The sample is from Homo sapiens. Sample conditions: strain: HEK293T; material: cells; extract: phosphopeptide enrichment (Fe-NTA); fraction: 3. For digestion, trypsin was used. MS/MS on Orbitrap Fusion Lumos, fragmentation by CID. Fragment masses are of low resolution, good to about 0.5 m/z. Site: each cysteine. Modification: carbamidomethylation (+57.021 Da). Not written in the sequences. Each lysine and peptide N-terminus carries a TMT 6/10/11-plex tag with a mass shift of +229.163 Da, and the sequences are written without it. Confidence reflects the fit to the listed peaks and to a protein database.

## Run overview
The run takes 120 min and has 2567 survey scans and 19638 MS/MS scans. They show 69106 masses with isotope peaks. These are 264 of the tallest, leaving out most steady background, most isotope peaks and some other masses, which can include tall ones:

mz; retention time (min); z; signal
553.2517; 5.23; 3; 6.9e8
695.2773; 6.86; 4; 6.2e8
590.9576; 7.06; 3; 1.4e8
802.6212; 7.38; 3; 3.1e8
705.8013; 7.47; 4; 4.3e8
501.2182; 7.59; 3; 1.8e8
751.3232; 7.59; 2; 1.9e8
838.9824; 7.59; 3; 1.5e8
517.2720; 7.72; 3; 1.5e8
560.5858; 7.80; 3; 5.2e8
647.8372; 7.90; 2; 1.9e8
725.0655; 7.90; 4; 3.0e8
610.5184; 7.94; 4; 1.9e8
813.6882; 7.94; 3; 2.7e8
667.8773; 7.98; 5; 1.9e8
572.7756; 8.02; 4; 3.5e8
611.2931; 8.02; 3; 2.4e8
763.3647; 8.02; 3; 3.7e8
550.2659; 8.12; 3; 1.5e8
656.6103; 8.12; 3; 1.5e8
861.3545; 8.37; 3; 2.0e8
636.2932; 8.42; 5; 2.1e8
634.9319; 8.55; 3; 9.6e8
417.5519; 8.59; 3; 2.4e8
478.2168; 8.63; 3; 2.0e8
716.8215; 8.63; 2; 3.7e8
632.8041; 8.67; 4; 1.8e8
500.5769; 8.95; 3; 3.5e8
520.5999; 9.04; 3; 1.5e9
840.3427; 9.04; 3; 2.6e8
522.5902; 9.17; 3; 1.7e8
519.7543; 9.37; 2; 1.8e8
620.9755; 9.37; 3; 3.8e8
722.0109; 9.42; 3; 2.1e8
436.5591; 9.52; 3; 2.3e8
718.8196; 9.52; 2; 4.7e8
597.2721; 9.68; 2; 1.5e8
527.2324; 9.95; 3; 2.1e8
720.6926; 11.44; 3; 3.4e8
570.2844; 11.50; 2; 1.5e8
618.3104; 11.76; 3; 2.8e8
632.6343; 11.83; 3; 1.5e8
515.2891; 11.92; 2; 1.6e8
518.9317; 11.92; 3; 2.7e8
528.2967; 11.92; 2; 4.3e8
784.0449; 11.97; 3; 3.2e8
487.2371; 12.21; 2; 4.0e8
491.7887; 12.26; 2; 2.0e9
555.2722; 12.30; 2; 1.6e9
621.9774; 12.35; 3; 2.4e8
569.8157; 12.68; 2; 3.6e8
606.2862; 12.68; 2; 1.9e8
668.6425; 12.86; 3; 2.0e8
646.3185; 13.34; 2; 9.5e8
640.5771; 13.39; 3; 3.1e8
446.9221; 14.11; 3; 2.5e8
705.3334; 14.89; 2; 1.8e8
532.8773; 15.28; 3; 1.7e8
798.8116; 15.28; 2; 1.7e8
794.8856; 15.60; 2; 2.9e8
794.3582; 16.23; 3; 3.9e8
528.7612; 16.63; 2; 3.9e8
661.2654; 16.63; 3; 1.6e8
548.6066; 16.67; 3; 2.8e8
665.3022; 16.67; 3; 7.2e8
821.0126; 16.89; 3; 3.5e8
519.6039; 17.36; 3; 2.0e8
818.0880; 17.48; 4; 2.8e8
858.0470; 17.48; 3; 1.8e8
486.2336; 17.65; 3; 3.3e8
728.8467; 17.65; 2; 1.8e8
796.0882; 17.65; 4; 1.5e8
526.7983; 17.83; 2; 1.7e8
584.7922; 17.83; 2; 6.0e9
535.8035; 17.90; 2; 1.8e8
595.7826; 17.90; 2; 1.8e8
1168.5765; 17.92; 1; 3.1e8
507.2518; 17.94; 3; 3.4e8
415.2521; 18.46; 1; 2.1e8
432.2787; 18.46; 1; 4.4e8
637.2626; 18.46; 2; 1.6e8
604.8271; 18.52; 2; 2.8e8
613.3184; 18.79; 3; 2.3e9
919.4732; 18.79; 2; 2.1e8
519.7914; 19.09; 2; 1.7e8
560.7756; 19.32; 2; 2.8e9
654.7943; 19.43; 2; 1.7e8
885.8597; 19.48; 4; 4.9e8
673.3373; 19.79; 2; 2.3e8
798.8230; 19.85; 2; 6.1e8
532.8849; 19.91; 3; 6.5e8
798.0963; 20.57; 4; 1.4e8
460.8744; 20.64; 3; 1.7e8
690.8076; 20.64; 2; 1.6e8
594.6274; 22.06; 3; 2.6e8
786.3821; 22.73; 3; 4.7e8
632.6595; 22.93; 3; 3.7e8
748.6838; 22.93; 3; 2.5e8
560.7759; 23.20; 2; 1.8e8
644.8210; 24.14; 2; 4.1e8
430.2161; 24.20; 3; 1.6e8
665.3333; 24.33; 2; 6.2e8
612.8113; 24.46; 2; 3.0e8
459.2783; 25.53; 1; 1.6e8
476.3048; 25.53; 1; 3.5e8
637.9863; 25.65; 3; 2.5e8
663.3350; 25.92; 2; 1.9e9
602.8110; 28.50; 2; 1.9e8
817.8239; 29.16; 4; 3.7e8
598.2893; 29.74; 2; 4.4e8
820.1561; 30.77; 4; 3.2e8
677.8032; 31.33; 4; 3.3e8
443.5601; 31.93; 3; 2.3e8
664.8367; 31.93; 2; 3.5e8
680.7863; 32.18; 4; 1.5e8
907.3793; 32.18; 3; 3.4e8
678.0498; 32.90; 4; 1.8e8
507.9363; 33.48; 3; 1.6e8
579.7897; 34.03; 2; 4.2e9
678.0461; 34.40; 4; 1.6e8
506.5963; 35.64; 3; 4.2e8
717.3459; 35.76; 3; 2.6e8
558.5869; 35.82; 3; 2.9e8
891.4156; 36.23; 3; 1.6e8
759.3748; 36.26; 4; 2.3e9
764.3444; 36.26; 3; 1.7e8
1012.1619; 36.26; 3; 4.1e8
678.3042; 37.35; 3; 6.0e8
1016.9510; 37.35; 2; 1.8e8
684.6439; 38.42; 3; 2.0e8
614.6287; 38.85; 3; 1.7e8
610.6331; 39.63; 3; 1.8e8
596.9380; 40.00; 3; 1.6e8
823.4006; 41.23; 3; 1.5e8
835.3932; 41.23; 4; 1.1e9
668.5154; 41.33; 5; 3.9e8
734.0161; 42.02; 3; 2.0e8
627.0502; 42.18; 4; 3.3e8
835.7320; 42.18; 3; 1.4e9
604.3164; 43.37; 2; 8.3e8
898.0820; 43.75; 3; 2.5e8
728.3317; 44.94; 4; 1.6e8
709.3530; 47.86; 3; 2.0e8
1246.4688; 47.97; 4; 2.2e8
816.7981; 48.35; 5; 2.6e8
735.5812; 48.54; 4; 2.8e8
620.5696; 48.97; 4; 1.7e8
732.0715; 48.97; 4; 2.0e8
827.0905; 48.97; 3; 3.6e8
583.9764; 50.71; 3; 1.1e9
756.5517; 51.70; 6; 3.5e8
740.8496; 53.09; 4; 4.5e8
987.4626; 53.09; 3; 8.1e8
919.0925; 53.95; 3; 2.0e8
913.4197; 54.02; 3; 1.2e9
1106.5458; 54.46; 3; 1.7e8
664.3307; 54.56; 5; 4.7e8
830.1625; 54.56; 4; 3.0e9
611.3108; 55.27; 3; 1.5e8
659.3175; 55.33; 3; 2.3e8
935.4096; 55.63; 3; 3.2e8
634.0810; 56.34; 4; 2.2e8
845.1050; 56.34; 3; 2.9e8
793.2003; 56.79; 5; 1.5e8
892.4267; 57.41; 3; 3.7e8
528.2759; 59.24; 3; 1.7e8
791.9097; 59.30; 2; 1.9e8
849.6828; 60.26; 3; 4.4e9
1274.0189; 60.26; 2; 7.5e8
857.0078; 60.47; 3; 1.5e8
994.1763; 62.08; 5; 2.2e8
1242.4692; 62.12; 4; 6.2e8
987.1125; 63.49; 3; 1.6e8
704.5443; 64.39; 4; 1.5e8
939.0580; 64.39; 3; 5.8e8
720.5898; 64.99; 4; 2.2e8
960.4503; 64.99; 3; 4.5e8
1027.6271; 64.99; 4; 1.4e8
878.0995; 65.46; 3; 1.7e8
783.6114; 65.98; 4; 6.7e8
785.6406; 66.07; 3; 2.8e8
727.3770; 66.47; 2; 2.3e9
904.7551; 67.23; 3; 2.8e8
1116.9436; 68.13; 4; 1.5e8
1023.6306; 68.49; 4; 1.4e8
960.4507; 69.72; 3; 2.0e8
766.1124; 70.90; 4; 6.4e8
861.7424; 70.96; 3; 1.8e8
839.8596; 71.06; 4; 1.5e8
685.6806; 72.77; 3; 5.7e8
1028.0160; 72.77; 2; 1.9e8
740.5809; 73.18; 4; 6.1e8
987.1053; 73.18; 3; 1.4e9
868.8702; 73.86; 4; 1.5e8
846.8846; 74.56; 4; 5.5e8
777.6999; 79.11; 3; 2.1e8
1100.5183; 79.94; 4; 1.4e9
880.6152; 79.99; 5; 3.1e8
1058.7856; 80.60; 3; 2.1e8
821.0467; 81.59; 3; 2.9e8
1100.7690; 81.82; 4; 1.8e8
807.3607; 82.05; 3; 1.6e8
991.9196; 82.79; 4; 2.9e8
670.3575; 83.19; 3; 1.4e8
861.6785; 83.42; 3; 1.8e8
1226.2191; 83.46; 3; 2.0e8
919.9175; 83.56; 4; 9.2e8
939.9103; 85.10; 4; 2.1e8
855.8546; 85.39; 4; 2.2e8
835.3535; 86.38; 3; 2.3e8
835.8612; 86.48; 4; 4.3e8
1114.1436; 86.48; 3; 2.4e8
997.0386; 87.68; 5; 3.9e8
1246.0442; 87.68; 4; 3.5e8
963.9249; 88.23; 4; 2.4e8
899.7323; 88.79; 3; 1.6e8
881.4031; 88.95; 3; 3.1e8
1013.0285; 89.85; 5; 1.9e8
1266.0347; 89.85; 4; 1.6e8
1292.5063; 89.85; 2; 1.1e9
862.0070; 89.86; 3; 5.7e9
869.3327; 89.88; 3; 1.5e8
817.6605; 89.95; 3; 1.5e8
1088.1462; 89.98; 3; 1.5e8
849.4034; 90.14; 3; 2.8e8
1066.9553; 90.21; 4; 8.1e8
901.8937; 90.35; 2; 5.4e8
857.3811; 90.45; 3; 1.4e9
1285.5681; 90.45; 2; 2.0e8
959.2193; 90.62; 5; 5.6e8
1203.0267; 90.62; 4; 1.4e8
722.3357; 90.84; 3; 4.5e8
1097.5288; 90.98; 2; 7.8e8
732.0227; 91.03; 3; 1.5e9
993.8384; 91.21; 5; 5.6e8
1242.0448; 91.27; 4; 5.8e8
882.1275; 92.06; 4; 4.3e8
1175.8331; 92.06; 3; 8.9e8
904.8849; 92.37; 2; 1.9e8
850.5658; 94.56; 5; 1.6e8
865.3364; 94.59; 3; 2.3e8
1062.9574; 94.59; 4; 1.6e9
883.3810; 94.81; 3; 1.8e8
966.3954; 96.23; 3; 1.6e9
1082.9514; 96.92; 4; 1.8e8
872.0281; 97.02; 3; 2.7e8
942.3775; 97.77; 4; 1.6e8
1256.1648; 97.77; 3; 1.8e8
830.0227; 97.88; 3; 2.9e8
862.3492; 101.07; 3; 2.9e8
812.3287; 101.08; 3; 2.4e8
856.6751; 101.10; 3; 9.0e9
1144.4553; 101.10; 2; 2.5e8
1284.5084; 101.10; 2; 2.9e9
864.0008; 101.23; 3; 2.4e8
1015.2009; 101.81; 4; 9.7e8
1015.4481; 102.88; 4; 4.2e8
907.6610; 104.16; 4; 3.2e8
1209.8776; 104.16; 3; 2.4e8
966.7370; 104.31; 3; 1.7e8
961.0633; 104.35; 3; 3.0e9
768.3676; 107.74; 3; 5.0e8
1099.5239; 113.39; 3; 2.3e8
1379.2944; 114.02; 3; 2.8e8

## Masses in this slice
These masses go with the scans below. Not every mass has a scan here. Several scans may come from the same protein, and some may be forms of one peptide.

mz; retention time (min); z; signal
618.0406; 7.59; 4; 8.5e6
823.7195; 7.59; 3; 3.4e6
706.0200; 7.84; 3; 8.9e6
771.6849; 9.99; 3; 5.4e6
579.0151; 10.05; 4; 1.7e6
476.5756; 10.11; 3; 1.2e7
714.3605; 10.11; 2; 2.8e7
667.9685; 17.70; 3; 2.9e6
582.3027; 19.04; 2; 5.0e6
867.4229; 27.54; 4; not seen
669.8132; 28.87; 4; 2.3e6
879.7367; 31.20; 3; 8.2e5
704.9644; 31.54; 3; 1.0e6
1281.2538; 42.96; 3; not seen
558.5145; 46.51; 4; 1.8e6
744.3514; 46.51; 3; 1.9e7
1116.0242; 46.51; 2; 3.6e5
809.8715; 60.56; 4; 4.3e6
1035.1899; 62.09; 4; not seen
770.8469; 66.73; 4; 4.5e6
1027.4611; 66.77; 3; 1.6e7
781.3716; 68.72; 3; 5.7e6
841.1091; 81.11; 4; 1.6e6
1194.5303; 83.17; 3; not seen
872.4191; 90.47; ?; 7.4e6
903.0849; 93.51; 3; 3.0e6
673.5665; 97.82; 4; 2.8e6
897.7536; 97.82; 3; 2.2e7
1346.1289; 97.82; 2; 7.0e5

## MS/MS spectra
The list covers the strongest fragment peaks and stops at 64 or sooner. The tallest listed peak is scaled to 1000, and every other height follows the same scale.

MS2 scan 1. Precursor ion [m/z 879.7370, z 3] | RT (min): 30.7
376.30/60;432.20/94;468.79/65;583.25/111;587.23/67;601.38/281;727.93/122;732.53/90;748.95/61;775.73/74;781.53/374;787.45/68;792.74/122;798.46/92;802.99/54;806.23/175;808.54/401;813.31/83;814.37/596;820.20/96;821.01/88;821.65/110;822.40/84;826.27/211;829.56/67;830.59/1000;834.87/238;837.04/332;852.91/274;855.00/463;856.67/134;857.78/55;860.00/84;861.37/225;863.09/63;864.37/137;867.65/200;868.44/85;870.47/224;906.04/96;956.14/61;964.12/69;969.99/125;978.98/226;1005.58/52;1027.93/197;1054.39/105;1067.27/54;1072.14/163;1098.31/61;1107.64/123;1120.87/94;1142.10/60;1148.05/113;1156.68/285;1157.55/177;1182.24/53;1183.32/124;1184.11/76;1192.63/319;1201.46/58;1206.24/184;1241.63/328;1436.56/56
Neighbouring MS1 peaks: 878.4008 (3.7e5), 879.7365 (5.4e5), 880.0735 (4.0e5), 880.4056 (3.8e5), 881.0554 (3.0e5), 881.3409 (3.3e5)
Ions assigned: 583.25 y(6), 1436.56 y(13), 432.20 b(2), 468.79 b(7)²⁺, 601.38 b(10)²⁺, 906.04 b(15)²⁺, 1027.93 b(17)²⁺, 1120.87 b(19)²⁺, 1156.68 b(20)²⁺, 1206.24 b(21)²⁺, 1241.63 b(22)²⁺, 727.93 b(13)-H3PO4²⁺, 792.74 b(14)-H3PO4²⁺, 978.98 b(17)-H3PO4²⁺, 1072.14 b(19)-H3PO4²⁺, 1107.64 b(20)-H3PO4²⁺, 1192.63 b(22)-H3PO4²⁺, 1005.58 a(8)
Best candidate: TTPPPGRPPAPSS(ph)EEEDGEAVAH (likely, 75%); TTPPPGRPPAPS(ph)SEEEDGEAVAH (long shot, 25%)
Positional isomers that this scan does not fully resolve.
Source protein: Protein LRATD2 (LRATD2, Q96KN1)

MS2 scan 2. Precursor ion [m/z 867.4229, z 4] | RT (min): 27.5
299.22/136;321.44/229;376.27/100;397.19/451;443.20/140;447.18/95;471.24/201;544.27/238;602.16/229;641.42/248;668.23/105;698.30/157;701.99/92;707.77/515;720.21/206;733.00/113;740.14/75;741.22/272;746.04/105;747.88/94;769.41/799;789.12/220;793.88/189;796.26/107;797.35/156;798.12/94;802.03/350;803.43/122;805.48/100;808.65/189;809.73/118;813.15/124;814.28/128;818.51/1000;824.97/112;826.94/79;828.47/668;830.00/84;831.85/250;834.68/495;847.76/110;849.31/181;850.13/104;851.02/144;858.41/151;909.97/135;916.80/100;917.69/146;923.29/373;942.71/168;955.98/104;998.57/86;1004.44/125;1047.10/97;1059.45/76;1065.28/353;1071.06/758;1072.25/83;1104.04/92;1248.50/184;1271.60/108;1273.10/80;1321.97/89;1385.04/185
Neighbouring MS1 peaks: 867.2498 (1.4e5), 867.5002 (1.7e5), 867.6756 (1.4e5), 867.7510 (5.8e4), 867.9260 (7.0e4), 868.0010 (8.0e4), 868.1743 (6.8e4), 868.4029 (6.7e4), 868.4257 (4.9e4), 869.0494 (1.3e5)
Ions assigned: 376.27 y(1), 849.31 y(5), 733.00 y(8)²⁺, 797.35 y(9)²⁺, 1059.45 y(11)²⁺, 955.98 y(18)³⁺, 602.16 b(3), 1004.44 b(7), 1248.50 b(9), 831.85 y(10)-H3PO4²⁺, 707.77 y(12)-H3PO4³⁺, 923.29 y(18)-H3PO4³⁺, 850.13 y(5) isotope
Best candidate: EQDSEVSEDTKS(ph)EEKETEENK (likely, 75%); EQDSEVSEDT(ph)KSEEKETEENK (long shot, 10%)
Positional isomers that this scan does not fully resolve.
Source protein: SWI/SNF complex subunit SMARCC1 (SMARCC1, Q92922)

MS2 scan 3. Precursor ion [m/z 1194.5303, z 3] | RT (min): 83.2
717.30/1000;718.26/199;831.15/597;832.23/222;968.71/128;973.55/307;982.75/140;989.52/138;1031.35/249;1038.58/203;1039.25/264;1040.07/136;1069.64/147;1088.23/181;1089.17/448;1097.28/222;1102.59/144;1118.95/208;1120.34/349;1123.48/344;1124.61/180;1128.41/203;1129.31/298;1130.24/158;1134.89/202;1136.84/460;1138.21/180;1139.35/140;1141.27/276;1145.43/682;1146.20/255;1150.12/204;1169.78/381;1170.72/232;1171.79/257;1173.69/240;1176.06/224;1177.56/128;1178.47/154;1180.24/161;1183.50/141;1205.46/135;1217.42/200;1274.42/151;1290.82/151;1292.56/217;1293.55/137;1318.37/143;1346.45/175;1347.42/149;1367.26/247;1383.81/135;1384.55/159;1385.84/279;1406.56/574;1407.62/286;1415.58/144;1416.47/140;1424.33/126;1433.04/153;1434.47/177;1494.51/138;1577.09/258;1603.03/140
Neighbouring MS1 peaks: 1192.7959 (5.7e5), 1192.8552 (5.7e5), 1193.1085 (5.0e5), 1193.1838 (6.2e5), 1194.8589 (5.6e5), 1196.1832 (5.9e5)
Ions assigned: 717.30 y(6), 831.15 y(7), 1205.46 y(11), 1292.56 y(12), 1406.56 y(13), 1217.42 b(8), 1346.45 b(9), 1145.43 b(18)²⁺, 973.55 b(15)-H2O²⁺, 1031.35 y(9) or y(19)²⁺, 1039.25 b(16)²⁺ or b(17)-H3PO4²⁺, 1088.23 b(7) or b(17)²⁺, 1183.50 b(20)-H3PO4²⁺ or y(22)²⁺, 718.26 y(6) isotope, 832.23 y(7) isotope, 1293.55 y(12) isotope, 1347.42 b(9) isotope, 1407.62 y(13) isotope
Best candidate: ENFAS(ph)TEEESSNESLLVNSSSSLNPEQTSR (toss-up, 55%); ENFAST(ph)EEESSNESLLVNSSSSLNPEQTSR (long shot, 20%)
Positional isomers that this scan does not fully resolve.
Source protein: ATPase family AAA domain-containing protein 2B (ATAD2B, Q9ULI0), if the peptide is right

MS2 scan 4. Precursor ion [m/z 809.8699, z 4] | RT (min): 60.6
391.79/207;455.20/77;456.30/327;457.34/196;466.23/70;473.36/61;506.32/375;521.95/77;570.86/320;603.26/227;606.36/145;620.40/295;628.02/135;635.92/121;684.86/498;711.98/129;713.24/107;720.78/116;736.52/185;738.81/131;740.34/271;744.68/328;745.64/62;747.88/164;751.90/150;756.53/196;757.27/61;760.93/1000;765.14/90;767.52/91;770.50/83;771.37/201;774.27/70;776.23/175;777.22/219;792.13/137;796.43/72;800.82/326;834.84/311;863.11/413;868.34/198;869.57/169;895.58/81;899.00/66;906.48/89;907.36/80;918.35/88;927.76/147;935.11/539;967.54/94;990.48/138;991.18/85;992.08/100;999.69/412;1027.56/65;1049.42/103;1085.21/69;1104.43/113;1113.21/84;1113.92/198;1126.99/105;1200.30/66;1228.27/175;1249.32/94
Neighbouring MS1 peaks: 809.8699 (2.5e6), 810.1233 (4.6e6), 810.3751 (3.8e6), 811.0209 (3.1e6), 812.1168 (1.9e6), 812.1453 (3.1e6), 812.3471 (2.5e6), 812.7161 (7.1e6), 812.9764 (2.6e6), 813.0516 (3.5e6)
Ions assigned: 456.30 y(4), 603.26 y(5), 740.34 y(6), 868.34 y(7), 967.54 y(8), 628.02 y(11)²⁺, 720.78 y(13)²⁺, 863.11 y(17)²⁺, 906.48 y(18)²⁺, 935.11 y(19)²⁺, 999.69 y(20)²⁺, 1049.42 y(21)²⁺, 1113.92 y(22)²⁺, 1228.27 y(25)²⁺, 895.58 y(28)³⁺, 391.79 b(5)²⁺, 506.32 b(8)²⁺, 570.86 b(9)²⁺, 620.40 b(10)²⁺, 684.86 b(11)²⁺, 713.24 b(12)²⁺, 899.00 b(17)²⁺, 992.08 b(19)²⁺, 1085.21 b(21)²⁺, 1249.32 b(24)²⁺, 455.20 b(2)-H3PO4, 765.14 b(5)-NH3, 521.95 b(9)-H3PO4²⁺, 635.92 b(11)-H3PO4²⁺, 736.52 b(14)-H3PO4²⁺, 1200.30 b(24)-H3PO4²⁺, 834.84 b(15)²⁺ or y(16)²⁺
Best candidate: RS(ph)GGDGGDEVEGSGVGAGEGETVQHFPLAR (near certain, 99%)
Source protein: Zinc finger and BTB domain-containing protein 10 (ZBTB10, Q96DT7)

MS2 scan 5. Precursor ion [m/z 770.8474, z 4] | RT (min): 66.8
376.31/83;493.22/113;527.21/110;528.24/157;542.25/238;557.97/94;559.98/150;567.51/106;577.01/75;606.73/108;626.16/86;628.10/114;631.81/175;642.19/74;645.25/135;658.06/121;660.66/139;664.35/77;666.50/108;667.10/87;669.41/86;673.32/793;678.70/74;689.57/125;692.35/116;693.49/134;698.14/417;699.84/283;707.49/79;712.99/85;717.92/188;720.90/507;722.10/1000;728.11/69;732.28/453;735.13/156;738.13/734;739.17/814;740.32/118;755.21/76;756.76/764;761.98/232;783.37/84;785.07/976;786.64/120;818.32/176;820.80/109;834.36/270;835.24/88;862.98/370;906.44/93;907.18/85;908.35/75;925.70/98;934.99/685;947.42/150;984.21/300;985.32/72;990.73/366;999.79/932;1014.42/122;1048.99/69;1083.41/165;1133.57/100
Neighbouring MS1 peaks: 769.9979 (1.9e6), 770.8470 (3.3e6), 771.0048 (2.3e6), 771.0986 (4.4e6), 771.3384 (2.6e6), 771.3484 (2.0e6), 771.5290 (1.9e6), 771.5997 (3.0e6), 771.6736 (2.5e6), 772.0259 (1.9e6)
Against scan 4, the neutral mass is about 156.09 Da lighter. Shared peaks include that scan's y(11)²⁺, y(13)²⁺, y(17)²⁺, y(18)²⁺, y(19)²⁺ and y(20)²⁺. Shifted by that mass, divided by the ion's charge: scan 4's b(17)²⁺ to 820.80 (b(16)²⁺ here).
Ions assigned: 628.10 y(11)²⁺, 692.35 y(12)²⁺, 720.90 y(13)²⁺, 785.07 y(15)²⁺, 834.36 y(16)²⁺, 862.98 y(17)²⁺, 906.44 y(18)²⁺, 934.99 y(19)²⁺, 999.79 y(20)²⁺, 699.84 y(21)³⁺, 626.16 b(4), 984.21 b(8), 1083.41 b(9), 820.80 b(16)²⁺, 528.24 b(4)-H3PO4, 642.19 b(6)-H3PO4, 756.76 b(14)²⁺ or y(14)²⁺
Best candidate: S(ph)GGDGGDEVEGSGVGAGEGETVQHFPLAR (very likely, 90%)
Source protein: Zinc finger and BTB domain-containing protein 10 (ZBTB10, Q96DT7)

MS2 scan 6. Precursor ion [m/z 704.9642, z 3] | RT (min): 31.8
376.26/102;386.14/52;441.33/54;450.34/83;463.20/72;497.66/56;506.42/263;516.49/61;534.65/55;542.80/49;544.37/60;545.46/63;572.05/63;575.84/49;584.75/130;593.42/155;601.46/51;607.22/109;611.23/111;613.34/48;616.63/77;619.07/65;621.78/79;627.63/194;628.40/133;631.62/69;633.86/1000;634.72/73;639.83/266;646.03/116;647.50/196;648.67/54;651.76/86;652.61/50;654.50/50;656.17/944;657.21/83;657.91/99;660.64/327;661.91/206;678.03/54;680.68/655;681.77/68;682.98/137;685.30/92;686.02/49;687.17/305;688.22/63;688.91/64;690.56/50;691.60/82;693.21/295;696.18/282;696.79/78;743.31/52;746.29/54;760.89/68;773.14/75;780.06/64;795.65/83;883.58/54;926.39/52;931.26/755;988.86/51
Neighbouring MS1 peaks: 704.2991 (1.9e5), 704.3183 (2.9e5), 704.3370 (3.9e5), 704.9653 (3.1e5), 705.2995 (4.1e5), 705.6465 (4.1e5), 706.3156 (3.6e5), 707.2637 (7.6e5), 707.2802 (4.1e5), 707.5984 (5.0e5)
Ions assigned: 506.42 y(4), 593.42 y(5), 686.02 y(12)²⁺, 780.06 y(14)²⁺, 656.17 b(4), 584.75 b(9)²⁺, 696.18 b(11)²⁺, 760.89 b(12)²⁺, 680.68 y(13)-H3PO4²⁺, 619.07 b(10)-H3PO4²⁺, 647.50 b(11)-H3PO4²⁺, 795.65 b(13)-H2O²⁺, 450.34 b(2)-H2O or b(7)-H3PO4²⁺, 657.21 b(4) isotope
Best candidate: THSTSSS(ph)LGS(ph)GESPFSR (long shot, 30%); THSTSS(ph)SLGS(ph)GESPFSR (long shot, 20%); THSTSSSLGS(ph)GES(ph)PFSR (long shot, 10%); THSTSSS(ph)LGSGES(ph)PFSR (long shot, 10%)
Positional isomers that this scan does not fully resolve.
Source protein: Protein NDRG3 (NDRG3, Q9UGV2), if the peptide is right

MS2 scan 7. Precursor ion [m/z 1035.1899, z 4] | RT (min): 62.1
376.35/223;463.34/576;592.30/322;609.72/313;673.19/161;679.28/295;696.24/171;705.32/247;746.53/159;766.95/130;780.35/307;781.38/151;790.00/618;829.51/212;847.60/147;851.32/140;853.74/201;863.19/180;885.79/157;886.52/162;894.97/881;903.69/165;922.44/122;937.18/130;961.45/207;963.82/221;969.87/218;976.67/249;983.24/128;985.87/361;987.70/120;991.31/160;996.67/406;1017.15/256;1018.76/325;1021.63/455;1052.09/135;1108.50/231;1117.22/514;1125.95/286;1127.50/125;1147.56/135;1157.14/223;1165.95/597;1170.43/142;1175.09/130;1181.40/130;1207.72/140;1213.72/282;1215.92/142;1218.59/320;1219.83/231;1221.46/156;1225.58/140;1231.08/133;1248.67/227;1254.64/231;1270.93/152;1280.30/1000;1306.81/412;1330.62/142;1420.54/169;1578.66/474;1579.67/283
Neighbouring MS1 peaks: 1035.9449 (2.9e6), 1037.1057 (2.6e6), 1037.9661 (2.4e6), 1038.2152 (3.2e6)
Ions assigned: 376.35 y(1), 463.34 y(2), 592.30 y(3), 679.28 y(4), 780.35 y(5), 851.32 y(6), 922.44 y(7), 1225.58 y(10), 705.32 y(12)²⁺, 894.97 y(15)²⁺, 976.67 y(16)²⁺, 1165.95 y(19)²⁺, 1280.30 y(21)²⁺, 1330.62 y(22)²⁺, 991.31 b(7), 1218.59 b(9), 609.72 b(9)²⁺, 1420.54 b(11), 1578.66 b(13), 790.00 b(13)²⁺, 1175.09 b(19)²⁺, 1108.50 y(18)-H2O²⁺, 1231.08 y(21)-H3PO4²⁺, 1270.93 y(21)-H2O²⁺, 1125.95 b(19)-H3PO4²⁺, 1117.22 y(18)²⁺ or y(19)-H3PO4²⁺, 781.38 y(5) isotope, 1579.67 b(13) isotope
Best candidate: SNDSTEQNLSDGTPMPDS(ph)YPTT(ph)PSSTDAATSESK as its M+1 isotope (long shot, 30%); SNDSTEQNLSDGTPMPDSY(ph)PTT(ph)PSSTDAATSESK as its M+1 isotope (long shot, 10%); SNDSTEQNLSDGTPMPDS(ph)YPTTPS(ph)STDAATSESK as its M+1 isotope (long shot, 10%); SNDSTEQNLSDGTPMPDS(ph)YPTTPSS(ph)TDAATSESK as its M+1 isotope (long shot, 5%)
Positional isomers that this scan does not fully resolve.
Source protein: E3 ubiquitin-protein ligase HUWE1 (HUWE1, Q7Z6Z7), if the peptide is right

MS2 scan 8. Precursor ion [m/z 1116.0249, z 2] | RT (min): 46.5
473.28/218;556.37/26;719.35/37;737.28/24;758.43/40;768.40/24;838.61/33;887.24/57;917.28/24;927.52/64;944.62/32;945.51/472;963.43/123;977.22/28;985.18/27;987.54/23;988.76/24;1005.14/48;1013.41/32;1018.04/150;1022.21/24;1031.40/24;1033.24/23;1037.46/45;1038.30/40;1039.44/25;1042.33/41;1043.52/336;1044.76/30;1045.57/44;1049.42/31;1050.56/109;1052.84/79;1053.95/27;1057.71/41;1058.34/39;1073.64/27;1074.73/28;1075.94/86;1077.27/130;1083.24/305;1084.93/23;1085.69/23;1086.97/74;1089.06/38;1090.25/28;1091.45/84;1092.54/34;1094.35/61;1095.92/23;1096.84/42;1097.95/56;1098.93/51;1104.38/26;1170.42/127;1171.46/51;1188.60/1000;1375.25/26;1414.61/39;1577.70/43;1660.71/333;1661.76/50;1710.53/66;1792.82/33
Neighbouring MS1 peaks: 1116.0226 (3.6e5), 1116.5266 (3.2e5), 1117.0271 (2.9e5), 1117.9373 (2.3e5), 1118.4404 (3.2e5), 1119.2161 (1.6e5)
Ions assigned: 473.28 y(2), 1043.52 y(6), 737.28 y(9)²⁺, 944.62 y(12)²⁺, 758.43 b(4), 887.24 b(5), 1073.64 b(6), 1188.60 b(7), 1414.61 b(9), 1577.70 b(10), 556.37 y(3)-H3PO4, 719.35 y(4)-H3PO4, 945.51 y(6)-H3PO4, 1170.42 b(7)-H2O, 1660.71 b(11)-H3PO4, 1045.57 a(6), 1661.76 b(11)-H3PO4 isotope
Best candidate: NREEEWDPEYT(ph)PK (near certain, 99%)
Source protein: Thyroid hormone receptor-associated protein 3 (THRAP3, Q9Y2W1)

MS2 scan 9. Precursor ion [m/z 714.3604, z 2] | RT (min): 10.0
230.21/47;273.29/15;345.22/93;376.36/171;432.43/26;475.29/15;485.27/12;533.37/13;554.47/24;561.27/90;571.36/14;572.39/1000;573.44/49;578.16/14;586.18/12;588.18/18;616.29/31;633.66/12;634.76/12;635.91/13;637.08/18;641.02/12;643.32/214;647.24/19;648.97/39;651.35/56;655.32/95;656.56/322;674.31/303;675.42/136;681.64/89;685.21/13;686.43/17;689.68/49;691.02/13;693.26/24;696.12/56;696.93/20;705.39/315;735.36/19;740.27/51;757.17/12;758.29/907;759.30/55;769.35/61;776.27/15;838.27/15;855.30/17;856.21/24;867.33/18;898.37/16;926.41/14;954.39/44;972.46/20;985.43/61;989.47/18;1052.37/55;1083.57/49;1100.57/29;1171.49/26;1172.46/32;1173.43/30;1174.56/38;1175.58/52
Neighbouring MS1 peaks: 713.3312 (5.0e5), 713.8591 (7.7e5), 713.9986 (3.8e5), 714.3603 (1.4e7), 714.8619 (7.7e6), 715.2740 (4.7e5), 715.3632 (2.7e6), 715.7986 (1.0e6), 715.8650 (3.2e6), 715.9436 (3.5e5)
Ions assigned: 376.36 y(1), 572.39 y(3), 1083.57 y(7), 345.22 b(1), 432.43 b(2), 561.27 b(3), 856.21 b(5), 1052.37 b(7), 554.47 y(3)-H2O, 655.32 y(4)-H3PO4, 769.35 y(5)-H3PO4, 985.43 y(7)-H3PO4, 758.29 b(5)-H3PO4, 954.39 b(7)-H3PO4, 705.39 prec-H2O²⁺, 573.44 y(3) isotope, 759.30 b(5)-H3PO4 isotope
Best candidate: DSENT(ph)PVK (near certain, 99%)
Source protein: SWI/SNF complex subunit SMARCC1 (SMARCC1, Q92922)

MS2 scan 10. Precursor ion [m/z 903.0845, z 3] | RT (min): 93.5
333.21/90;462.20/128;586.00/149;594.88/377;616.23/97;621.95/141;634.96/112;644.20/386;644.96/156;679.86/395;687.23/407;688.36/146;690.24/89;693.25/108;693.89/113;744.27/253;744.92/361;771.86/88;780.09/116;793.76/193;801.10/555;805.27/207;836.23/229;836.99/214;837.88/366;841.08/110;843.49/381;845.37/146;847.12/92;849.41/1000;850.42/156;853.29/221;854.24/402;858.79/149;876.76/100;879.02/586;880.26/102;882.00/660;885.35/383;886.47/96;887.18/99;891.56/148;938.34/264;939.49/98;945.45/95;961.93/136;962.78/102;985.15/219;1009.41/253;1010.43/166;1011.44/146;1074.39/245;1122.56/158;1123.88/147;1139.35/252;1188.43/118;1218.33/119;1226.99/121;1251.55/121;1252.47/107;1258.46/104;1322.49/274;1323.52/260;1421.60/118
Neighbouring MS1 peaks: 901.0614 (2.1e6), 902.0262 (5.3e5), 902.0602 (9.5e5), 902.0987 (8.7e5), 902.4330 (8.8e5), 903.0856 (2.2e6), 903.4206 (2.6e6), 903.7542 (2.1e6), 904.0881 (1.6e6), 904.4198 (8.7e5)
Ions assigned: 333.21 y(3), 462.20 y(4), 690.24 y(6), 938.34 y(8), 1009.41 y(9), 1122.56 y(10), 1251.55 y(11), 1322.49 y(12), 1421.60 y(13), 780.09 y(14)²⁺, 879.02 y(16)²⁺, 616.23 b(4), 687.23 b(5), 693.25 b(11)²⁺, 793.76 b(13)²⁺, 885.35 b(15)²⁺, 1123.88 b(19)²⁺, 961.93 y(18)-H3PO4²⁺, 853.29 b(7)-H3PO4, 594.88 b(10)-H3PO4²⁺, 679.86 b(12)-H3PO4²⁺, 744.27 b(13)-H3PO4²⁺, 801.10 b(14)-H3PO4²⁺, 644.20 b(11)-H3PO4²⁺ or b(10)²⁺, 1074.39 b(19)-H3PO4²⁺ or b(18)²⁺, 1188.43 b(20)²⁺ or b(10)-H3PO4, 688.36 b(5) isotope, 939.49 y(8) isotope, 1010.43 y(9) isotope, 1252.47 y(11) isotope, 1323.52 y(12) isotope
Best candidate: EEGAAPS(ph)PTHVAELATM(ox)EVESAR (very likely, 95%)
Source protein: Sorting nexin-15 (SNX15, Q9NRS6)

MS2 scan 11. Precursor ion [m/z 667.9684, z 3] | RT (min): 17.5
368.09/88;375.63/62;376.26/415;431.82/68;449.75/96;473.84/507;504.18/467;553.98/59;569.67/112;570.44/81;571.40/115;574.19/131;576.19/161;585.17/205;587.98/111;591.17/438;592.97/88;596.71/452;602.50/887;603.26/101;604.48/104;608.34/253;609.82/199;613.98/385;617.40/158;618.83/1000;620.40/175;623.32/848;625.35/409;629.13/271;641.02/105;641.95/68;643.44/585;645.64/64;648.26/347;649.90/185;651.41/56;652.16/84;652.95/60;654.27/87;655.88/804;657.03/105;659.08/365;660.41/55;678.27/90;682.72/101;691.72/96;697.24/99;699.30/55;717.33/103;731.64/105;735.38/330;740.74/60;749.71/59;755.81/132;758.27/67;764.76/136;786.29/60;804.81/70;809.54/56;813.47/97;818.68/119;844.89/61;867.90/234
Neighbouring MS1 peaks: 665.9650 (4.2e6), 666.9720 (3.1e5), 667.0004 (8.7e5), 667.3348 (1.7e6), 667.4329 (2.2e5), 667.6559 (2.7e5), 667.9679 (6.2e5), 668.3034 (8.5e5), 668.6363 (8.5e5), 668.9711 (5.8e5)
Ions assigned: 376.26 y(1), 504.18 y(2), 591.17 y(3), 678.27 y(4), 735.38 y(5), 652.16 y(9)²⁺, 699.30 b(5), 749.71 b(12)²⁺, 660.41 y(4)-H2O, 717.33 y(5)-H2O, 585.17 b(9)-H3PO4²⁺, 625.35 b(9)-H2O²⁺, 613.98 b(10)-H3PO4²⁺, 740.74 b(12)-H2O²⁺, 764.76 b(13)-H3PO4²⁺, 804.81 b(13)-H2O²⁺, 697.24 y(11)-H3PO4²⁺ or b(11)-H2O²⁺
Best candidate: SPPSTGS(ph)T(ph)YGSSQK (long shot, 35%); S(ph)PPSTGS(ph)TYGSSQK (long shot, 10%); SPPST(ph)GS(ph)TYGSSQK (long shot, 5%); SPPS(ph)TGS(ph)TYGSSQK (long shot, 5%)
Positional isomers that this scan does not fully resolve.
Source protein: Thyroid hormone receptor-associated protein 3 (THRAP3, Q9Y2W1), if the peptide is right

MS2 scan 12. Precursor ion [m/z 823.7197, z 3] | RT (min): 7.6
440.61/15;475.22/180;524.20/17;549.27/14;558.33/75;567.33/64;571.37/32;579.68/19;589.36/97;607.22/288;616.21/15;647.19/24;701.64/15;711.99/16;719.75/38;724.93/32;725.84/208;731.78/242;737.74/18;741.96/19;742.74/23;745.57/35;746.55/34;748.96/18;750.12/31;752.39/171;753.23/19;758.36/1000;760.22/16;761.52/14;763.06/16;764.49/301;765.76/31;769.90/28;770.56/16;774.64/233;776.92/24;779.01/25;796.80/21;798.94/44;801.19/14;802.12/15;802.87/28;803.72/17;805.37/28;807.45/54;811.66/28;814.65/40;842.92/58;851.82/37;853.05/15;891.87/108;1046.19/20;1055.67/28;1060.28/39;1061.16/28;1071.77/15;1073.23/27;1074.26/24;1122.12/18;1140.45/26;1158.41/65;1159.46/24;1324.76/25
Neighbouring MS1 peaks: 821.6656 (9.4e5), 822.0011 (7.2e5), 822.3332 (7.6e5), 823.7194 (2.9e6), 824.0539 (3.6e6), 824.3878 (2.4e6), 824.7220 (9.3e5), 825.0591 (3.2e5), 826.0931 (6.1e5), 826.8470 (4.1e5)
Ions assigned: 589.36 y(5), 1158.41 y(10), 752.39 y(6)-H2O, 607.22 b(6)-H3PO4²⁺, 891.87 b(11)-H3PO4²⁺, 1055.67 b(14)-H3PO4²⁺, 475.22 y(4)-NH3 or b(4)-H3PO4²⁺, 1159.46 y(10) isotope
Best candidate: RKHS(ph)PS(ph)PPPPT(ph)PTESR (very likely, 95%)
Source protein: SWI/SNF complex subunit SMARCC1 (SMARCC1, Q92922)

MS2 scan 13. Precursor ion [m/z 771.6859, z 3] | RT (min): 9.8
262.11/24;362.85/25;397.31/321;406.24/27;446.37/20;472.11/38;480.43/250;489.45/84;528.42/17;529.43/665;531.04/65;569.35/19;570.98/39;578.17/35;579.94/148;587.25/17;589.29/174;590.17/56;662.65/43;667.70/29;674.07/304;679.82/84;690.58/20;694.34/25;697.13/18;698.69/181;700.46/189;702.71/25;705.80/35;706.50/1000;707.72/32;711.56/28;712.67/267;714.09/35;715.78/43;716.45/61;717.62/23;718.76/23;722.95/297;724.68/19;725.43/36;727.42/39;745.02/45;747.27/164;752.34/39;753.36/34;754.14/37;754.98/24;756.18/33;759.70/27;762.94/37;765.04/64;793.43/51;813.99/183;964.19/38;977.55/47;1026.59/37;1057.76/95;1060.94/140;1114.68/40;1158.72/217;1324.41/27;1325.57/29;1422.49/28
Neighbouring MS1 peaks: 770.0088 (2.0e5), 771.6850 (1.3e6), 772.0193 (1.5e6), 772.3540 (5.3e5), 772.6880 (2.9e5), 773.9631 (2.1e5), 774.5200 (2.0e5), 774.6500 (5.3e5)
Ions assigned: 262.11 y(2), 589.29 y(5), 1158.72 y(10), 579.94 y(10)²⁺, 1325.57 y(11), 1422.49 y(12), 362.85 b(2)²⁺, 1026.59 b(13)²⁺, 752.34 y(6)-H2O, 706.50 b(2)-H2O, 793.43 b(3)-H3PO4, 397.31 b(3)-H3PO4²⁺, 1057.76 b(5)-H3PO4, 529.43 b(5)-H3PO4²⁺, 813.99 b(10)-H3PO4²⁺, 977.55 b(13)-H3PO4²⁺, 1060.94 b(14)-H2O²⁺, 590.17 y(5) isotope
Best candidate: KHS(ph)PS(ph)PPPPT(ph)PTESR (near certain, 98%)
Source protein: SWI/SNF complex subunit SMARCC1 (SMARCC1, Q92922)

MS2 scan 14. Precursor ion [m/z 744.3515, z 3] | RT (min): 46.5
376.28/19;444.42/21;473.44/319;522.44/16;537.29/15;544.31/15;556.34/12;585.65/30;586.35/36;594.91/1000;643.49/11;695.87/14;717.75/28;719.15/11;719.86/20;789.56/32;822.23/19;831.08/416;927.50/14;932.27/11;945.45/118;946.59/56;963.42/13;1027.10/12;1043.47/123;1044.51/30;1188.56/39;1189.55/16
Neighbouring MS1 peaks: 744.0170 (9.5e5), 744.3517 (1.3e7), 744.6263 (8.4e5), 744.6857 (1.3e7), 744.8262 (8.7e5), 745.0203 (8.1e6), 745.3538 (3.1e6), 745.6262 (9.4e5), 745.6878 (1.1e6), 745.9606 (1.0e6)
Ions assigned: 376.28 y(1), 1043.47 y(6), 444.42 b(5)²⁺, 1188.56 b(7), 594.91 b(7)²⁺, 789.56 b(10)²⁺, 556.34 y(3)-H3PO4, 945.45 y(6)-H3PO4, 585.65 b(7)-H2O²⁺, 831.08 b(11)-H3PO4²⁺, 473.44 y(2) or y(6)-H3PO4²⁺, 1044.51 y(6) isotope, 1189.55 b(7) isotope
Best candidate: NREEEWDPEYT(ph)PK (near certain, 99%)
Source protein: Thyroid hormone receptor-associated protein 3 (THRAP3, Q9Y2W1)

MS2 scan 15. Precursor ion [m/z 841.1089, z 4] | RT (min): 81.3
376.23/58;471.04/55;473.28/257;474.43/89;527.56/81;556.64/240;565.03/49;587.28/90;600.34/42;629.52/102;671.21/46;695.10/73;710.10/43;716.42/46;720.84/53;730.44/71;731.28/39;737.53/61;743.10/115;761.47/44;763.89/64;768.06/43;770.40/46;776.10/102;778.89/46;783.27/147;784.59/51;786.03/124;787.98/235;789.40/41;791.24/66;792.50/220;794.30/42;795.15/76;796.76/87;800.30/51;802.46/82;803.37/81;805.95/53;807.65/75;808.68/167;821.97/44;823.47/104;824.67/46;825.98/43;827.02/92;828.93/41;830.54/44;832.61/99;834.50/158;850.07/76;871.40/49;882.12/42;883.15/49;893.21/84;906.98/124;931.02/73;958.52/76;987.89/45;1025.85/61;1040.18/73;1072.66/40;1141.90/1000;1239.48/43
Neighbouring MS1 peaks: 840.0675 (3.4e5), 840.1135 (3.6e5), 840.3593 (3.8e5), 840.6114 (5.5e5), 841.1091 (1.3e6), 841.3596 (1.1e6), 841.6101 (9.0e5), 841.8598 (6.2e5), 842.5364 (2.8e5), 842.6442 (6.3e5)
Ions assigned: 376.23 y(1), 473.28 y(2), 587.28 y(3), 716.42 y(4), 600.34 b(4), 871.40 b(7), 958.52 b(8), 629.52 b(11)²⁺, 730.44 b(13)²⁺, 770.40 y(5)-NH3, 786.03 b(14)-H2O²⁺, 474.43 y(2) isotope
Best candidate: EAGIAAESLGEMAES(ph)S(ph)GVS(ph)EEAAENPK (toss-up, 55%); EAGIAAES(ph)LGEMAES(ph)SGVS(ph)EEAAENPK (long shot, 10%); EAGIAAES(ph)LGEMAESS(ph)GVS(ph)EEAAENPK (long shot, 10%); EAGIAAES(ph)LGEMAES(ph)S(ph)GVSEEAAENPK (long shot, 5%)
Positional isomers that this scan does not fully resolve.
Source protein: Histone-lysine N-methyltransferase NSD2 (NSD2, O96028), if the peptide is right

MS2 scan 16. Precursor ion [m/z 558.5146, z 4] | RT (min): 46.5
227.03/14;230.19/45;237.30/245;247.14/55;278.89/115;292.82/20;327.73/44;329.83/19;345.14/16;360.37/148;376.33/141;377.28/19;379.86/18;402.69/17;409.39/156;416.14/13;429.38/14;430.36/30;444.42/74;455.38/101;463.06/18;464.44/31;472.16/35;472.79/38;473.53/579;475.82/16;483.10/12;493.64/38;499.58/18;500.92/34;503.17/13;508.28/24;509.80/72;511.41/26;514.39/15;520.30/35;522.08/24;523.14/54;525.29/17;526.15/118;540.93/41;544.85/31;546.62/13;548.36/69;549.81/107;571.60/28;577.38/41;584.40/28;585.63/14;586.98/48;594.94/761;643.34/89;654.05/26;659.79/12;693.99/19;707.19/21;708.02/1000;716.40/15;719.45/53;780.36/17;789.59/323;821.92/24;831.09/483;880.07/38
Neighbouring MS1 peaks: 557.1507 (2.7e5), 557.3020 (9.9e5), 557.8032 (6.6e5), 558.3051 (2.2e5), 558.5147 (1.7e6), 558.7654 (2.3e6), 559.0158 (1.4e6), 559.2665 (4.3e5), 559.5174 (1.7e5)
Same neutral mass as scan 14, at another charge and at about the same time. The peaks in common include scan 14's b(5)²⁺, b(7)²⁺, b(10)²⁺ and y(1).
Ions assigned: 376.33 y(1), 237.30 y(2)²⁺, 327.73 y(3)²⁺, 409.39 y(4)²⁺, 444.42 b(5)²⁺, 594.94 b(7)²⁺, 643.34 b(8)²⁺, 708.02 b(9)²⁺, 789.59 b(10)²⁺, 455.38 y(2)-H2O, 278.89 y(3)-H3PO4²⁺, 719.45 y(4)-H3PO4, 360.37 y(4)-H3PO4²⁺, 831.09 b(11)-H3PO4²⁺, 473.53 y(2) or y(6)-H3PO4²⁺, 377.28 y(1) isotope
Best candidate: NREEEWDPEYT(ph)PK (near certain, 99%)
Source protein: Thyroid hormone receptor-associated protein 3 (THRAP3, Q9Y2W1)

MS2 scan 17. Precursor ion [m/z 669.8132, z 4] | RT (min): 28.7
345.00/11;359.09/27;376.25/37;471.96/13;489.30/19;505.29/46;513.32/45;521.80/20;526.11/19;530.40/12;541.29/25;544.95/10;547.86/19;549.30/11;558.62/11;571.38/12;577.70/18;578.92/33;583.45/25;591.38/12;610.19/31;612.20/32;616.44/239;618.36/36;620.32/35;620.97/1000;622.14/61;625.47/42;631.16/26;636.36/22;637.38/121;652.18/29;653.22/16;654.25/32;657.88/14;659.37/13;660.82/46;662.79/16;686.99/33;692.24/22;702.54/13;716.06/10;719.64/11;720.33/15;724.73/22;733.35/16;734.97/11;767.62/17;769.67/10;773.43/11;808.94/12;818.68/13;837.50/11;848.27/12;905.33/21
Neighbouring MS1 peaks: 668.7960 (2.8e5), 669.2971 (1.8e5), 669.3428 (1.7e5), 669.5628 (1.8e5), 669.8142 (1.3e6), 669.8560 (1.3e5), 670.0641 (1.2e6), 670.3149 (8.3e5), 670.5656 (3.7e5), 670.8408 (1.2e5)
Ions assigned: 376.25 y(1), 505.29 y(2), 618.36 y(3), 521.80 y(7)²⁺, 359.09 b(1), 513.32 b(5)-H3PO4²⁺
Best candidate: EKPET(ph)S(ph)TENHGDDLEK (toss-up, 50%); EKPET(ph)ST(ph)ENHGDDLEK (long shot, 35%); EKPETS(ph)T(ph)ENHGDDLEK (long shot, 15%)
Positional isomers that this scan does not fully resolve.
Source protein: ATPase family AAA domain-containing protein 2B (ATAD2B, Q9ULI0)

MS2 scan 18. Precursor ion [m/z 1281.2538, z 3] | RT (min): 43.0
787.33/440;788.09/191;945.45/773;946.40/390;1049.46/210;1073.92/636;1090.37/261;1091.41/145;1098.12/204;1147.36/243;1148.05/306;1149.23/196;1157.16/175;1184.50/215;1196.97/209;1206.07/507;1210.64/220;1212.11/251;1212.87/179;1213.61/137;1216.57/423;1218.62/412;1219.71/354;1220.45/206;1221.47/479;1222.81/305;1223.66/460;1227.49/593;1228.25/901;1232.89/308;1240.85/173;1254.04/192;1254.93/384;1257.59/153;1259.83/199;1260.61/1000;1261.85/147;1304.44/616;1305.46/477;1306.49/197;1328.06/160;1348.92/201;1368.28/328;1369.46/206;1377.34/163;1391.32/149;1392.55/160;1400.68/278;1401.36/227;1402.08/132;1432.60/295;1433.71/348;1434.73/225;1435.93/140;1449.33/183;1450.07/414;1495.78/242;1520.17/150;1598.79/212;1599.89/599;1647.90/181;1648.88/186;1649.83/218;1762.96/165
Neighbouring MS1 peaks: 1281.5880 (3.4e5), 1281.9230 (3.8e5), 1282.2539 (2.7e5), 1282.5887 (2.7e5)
Ions assigned: 787.33 y(5), 945.45 y(7), 1147.36 y(9), 1218.62 y(10), 1647.90 y(14), 1762.96 y(15), 1073.92 y(19)²⁺, 1157.16 y(20)²⁺, 1599.89 y(28)²⁺, 1090.37 b(7), 1304.44 b(9), 1432.60 b(10), 1098.12 b(17)²⁺, 1449.33 b(24)²⁺, 1598.79 b(12)-H3PO4, 946.40 y(7) isotope, 1091.41 b(7) isotope, 1219.71 y(10) isotope, 1305.46 b(9) isotope, 1648.88 y(14) isotope
Best candidate: REESPM(ox)DVDQPS(ph)PSAQDTQSIASDGTPQGEK (likely, 75%); REESPM(ox)DVDQPSPS(ph)AQDTQSIASDGTPQGEK (long shot, 15%); REES(ph)PM(ox)DVDQPSPSAQDTQSIASDGTPQGEK (long shot, 5%)
Positional isomers that this scan does not fully resolve.
Source protein: E3 ubiquitin-protein ligase HUWE1 (HUWE1, Q7Z6Z7)

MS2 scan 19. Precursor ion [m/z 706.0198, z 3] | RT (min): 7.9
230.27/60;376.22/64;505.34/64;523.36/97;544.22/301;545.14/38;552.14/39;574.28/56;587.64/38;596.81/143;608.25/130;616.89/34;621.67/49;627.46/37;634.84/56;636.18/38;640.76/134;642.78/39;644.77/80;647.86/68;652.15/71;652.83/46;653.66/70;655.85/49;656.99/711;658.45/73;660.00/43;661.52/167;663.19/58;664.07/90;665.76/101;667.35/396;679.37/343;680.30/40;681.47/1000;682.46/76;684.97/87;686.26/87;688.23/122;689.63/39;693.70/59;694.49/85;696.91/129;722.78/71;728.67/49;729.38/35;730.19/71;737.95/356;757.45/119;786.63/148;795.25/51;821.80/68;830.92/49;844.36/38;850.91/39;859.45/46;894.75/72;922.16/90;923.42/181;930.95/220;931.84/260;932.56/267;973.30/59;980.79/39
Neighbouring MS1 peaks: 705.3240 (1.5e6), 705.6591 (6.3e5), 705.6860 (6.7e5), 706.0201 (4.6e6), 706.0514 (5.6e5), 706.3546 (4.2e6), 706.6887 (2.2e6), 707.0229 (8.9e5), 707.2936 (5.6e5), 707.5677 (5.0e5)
Ions assigned: 376.22 y(1), 505.34 y(2), 544.22 b(3), 973.30 b(7), 665.76 b(8)²⁺, 574.28 y(3)-H3PO4, 688.23 y(4)-H3PO4, 523.36 y(5)-H3PO4²⁺, 684.97 y(7)-H2O²⁺, 737.95 y(9)-H3PO4²⁺, 859.45 y(11)-H3PO4²⁺, 656.99 b(8)-H2O²⁺, 757.45 b(10)-H3PO4²⁺, 786.63 y(4) or y(9)²⁺, 545.14 b(3) isotope
Best candidate: AQDGENEKNS(ph)EK (near certain, 99%)
Source protein: SWI/SNF complex subunit SMARCC1 (SMARCC1, Q92922)

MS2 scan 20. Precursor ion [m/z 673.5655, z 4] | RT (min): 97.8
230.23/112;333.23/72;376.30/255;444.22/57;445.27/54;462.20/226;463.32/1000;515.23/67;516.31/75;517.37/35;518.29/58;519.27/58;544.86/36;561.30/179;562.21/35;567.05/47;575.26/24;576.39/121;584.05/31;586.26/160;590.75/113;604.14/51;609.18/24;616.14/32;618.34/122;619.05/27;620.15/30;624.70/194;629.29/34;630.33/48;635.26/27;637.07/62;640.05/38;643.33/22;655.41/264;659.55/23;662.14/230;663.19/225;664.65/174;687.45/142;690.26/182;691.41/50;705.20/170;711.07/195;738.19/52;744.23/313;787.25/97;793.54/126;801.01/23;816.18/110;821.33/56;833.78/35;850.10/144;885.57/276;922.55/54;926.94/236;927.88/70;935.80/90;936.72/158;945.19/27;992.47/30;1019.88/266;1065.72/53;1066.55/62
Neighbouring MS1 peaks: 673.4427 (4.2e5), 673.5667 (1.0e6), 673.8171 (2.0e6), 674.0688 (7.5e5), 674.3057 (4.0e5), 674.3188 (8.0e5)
Relative to scan 10, this peptide measures about 16.00 Da lighter. The peaks in common include that scan's b(5), b(13)²⁺, b(15)²⁺, y(3), y(4) and y(6). Moved by the same mass: scan 10's y(8) to 922.55.
Ions assigned: 333.23 y(3), 462.20 y(4), 561.30 y(5), 690.26 y(6), 821.33 y(7), 922.55 y(8), 618.34 y(11)²⁺, 687.45 b(5), 793.54 b(13)²⁺, 850.10 b(14)²⁺, 885.57 b(15)²⁺, 935.80 b(16)²⁺, 444.22 y(4)-H2O, 744.23 b(13)-H3PO4²⁺, 801.01 b(14)-H3PO4²⁺, 926.94 b(16)-H2O²⁺, 562.21 y(5) isotope, 691.41 y(6) isotope
Best candidate: EEGAAPS(ph)PTHVAELATMEVESAR (very likely, 90%); EEGAAPSPT(ph)HVAELATMEVESAR (long shot, 5%)
Positional isomers that this scan does not fully resolve.
Source protein: Sorting nexin-15 (SNX15, Q9NRS6)

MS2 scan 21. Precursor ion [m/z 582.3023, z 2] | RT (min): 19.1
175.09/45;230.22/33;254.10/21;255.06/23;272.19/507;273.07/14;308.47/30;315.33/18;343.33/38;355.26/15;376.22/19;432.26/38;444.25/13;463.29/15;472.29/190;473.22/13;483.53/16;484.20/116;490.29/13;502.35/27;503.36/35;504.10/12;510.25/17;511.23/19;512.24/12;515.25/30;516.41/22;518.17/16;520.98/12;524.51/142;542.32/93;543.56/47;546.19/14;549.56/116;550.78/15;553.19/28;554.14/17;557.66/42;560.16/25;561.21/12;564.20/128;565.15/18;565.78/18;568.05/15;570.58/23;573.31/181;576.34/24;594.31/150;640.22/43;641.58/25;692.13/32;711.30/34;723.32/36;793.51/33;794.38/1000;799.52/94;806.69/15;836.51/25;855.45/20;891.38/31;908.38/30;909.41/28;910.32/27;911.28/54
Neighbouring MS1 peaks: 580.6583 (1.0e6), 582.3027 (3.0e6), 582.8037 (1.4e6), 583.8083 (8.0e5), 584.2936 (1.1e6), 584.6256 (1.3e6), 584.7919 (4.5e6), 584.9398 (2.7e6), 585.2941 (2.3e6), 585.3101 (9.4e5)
Ions assigned: 175.09 y(1), 272.19 y(2), 343.33 b(1), 472.29 b(2), 640.22 b(4), 711.30 b(5), 255.06 y(2)-NH3, 355.26 y(3)-H3PO4, 594.31 y(6)-H3PO4, 723.32 y(7)-H3PO4, 794.38 b(6)-H3PO4, 891.38 b(7)-H3PO4, 573.31 prec-H2O²⁺, 473.22 b(2) isotope
Best candidate: LEPAAT(ph)PR (near certain, 99%)
Source protein: Zinc finger protein 446 (ZNF446, Q9NWS9)

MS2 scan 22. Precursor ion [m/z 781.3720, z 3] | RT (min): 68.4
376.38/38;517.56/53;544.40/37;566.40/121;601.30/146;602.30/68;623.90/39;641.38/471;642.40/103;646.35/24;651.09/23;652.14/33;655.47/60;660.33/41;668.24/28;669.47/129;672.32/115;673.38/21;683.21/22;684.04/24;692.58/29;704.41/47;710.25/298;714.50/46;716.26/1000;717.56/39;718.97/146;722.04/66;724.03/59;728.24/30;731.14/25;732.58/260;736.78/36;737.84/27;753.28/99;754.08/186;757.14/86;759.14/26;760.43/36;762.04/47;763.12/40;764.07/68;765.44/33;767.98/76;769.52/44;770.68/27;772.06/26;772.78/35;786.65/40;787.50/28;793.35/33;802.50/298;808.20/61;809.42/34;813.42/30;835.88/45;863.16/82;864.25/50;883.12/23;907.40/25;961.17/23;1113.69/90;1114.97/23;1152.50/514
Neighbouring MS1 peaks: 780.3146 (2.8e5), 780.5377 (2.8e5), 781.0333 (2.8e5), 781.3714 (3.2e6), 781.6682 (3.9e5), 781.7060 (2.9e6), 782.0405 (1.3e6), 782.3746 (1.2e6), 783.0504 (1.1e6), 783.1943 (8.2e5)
Ions assigned: 376.38 y(1), 544.40 y(3), 641.38 y(4), 907.40 y(6), 566.40 y(8)²⁺, 623.90 y(9)²⁺, 724.03 y(11)²⁺, 835.88 y(13)²⁺, 672.32 b(4), 767.98 b(12)²⁺, 710.25 y(5)-H3PO4, 601.30 b(10)-H3PO4²⁺, 669.47 b(11)-H3PO4²⁺, 802.50 b(13)-H3PO4²⁺, 642.40 y(4) isotope, 673.38 b(4) isotope
Best candidate: VEVDGS(ph)LSDSHVS(ph)PPAK (toss-up, 60%); VEVDGSLS(ph)DSHVS(ph)PPAK (long shot, 30%); VEVDGSLSDS(ph)HVS(ph)PPAK (long shot, 5%)
Positional isomers that this scan does not fully resolve.
Source protein: ATPase family AAA domain-containing protein 2B (ATAD2B, Q9ULI0)

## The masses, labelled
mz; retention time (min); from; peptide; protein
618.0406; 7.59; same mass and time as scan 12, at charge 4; RKHS(ph)PS(ph)PPPPT(ph)PTESR; SMARCC1
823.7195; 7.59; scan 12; RKHS(ph)PS(ph)PPPPT(ph)PTESR; SMARCC1
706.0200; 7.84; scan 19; AQDGENEKNS(ph)EK; SMARCC1
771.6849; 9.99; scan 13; KHS(ph)PS(ph)PPPPT(ph)PTESR; SMARCC1
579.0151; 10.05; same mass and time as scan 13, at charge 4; KHS(ph)PS(ph)PPPPT(ph)PTESR; SMARCC1
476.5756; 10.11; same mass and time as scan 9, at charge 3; DSENT(ph)PVK; SMARCC1
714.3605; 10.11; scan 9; DSENT(ph)PVK; SMARCC1
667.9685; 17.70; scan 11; SPPSTGS(ph)T(ph)YGSSQK (only a guess); THRAP3, if the peptide is right
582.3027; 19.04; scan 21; LEPAAT(ph)PR; ZNF446
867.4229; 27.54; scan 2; EQDSEVSEDTKS(ph)EEKETEENK (site uncertain); SMARCC1
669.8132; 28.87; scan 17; EKPET(ph)S(ph)TENHGDDLEK (site uncertain); ATAD2B
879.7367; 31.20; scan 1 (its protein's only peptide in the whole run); TTPPPGRPPAPSS(ph)EEEDGEAVAH (site uncertain); LRATD2 (rests on one peptide)
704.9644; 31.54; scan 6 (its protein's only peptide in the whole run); THSTSSS(ph)LGS(ph)GESPFSR (only a guess); NDRG3, if the peptide is right (rests on one peptide)
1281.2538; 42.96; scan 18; REESPM(ox)DVDQPS(ph)PSAQDTQSIASDGTPQGEK (site uncertain); HUWE1
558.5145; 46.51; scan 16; NREEEWDPEYT(ph)PK; THRAP3
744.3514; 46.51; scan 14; NREEEWDPEYT(ph)PK; THRAP3
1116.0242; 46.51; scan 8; NREEEWDPEYT(ph)PK; THRAP3
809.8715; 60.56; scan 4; RS(ph)GGDGGDEVEGSGVGAGEGETVQHFPLAR; ZBTB10
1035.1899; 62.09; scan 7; SNDSTEQNLSDGTPMPDS(ph)YPTT(ph)PSSTDAATSESK as its M+1 isotope (only a guess); HUWE1, if the peptide is right
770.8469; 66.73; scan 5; S(ph)GGDGGDEVEGSGVGAGEGETVQHFPLAR; ZBTB10
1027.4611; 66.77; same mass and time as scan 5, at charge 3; S(ph)GGDGGDEVEGSGVGAGEGETVQHFPLAR; ZBTB10
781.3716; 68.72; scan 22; VEVDGS(ph)LSDSHVS(ph)PPAK (site uncertain); ATAD2B
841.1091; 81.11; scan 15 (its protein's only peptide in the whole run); EAGIAAESLGEMAES(ph)S(ph)GVS(ph)EEAAENPK (uncertain); NSD2, if the peptide is right (rests on one peptide)
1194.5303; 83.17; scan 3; ENFAS(ph)TEEESSNESLLVNSSSSLNPEQTSR (uncertain); ATAD2B, if the peptide is right
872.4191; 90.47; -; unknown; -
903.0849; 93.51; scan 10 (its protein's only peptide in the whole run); EEGAAPS(ph)PTHVAELATM(ox)EVESAR; SNX15 (rests on one peptide)
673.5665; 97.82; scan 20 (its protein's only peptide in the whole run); EEGAAPS(ph)PTHVAELATMEVESAR (site uncertain); SNX15 (rests on one peptide)
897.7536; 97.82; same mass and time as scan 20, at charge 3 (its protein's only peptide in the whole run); EEGAAPS(ph)PTHVAELATMEVESAR (site uncertain); SNX15 (rests on one peptide)
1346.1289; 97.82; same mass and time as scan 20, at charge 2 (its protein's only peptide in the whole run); EEGAAPS(ph)PTHVAELATMEVESAR (site uncertain); SNX15 (rests on one peptide)

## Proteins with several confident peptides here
- Scans 2, 9, 12, 13 and 19: 5 peptides of SWI/SNF complex subunit SMARCC1 (SMARCC1, Q92922). These scans cover residues 325-340, 394-401 and 807-839 of its 1105 residues.
- Scans 4 and 5: 2 peptides of Zinc finger and BTB domain-containing protein 10 (ZBTB10, Q96DT7). These scans cover residues 209-238 of its 871 residues.
- Scans 17 and 22: 2 peptides of ATPase family AAA domain-containing protein 2B (ATAD2B, Q9ULI0). These scans cover residues 74-90 and 1316-1331 of its 1458 residues. Scan 3 may belong here too.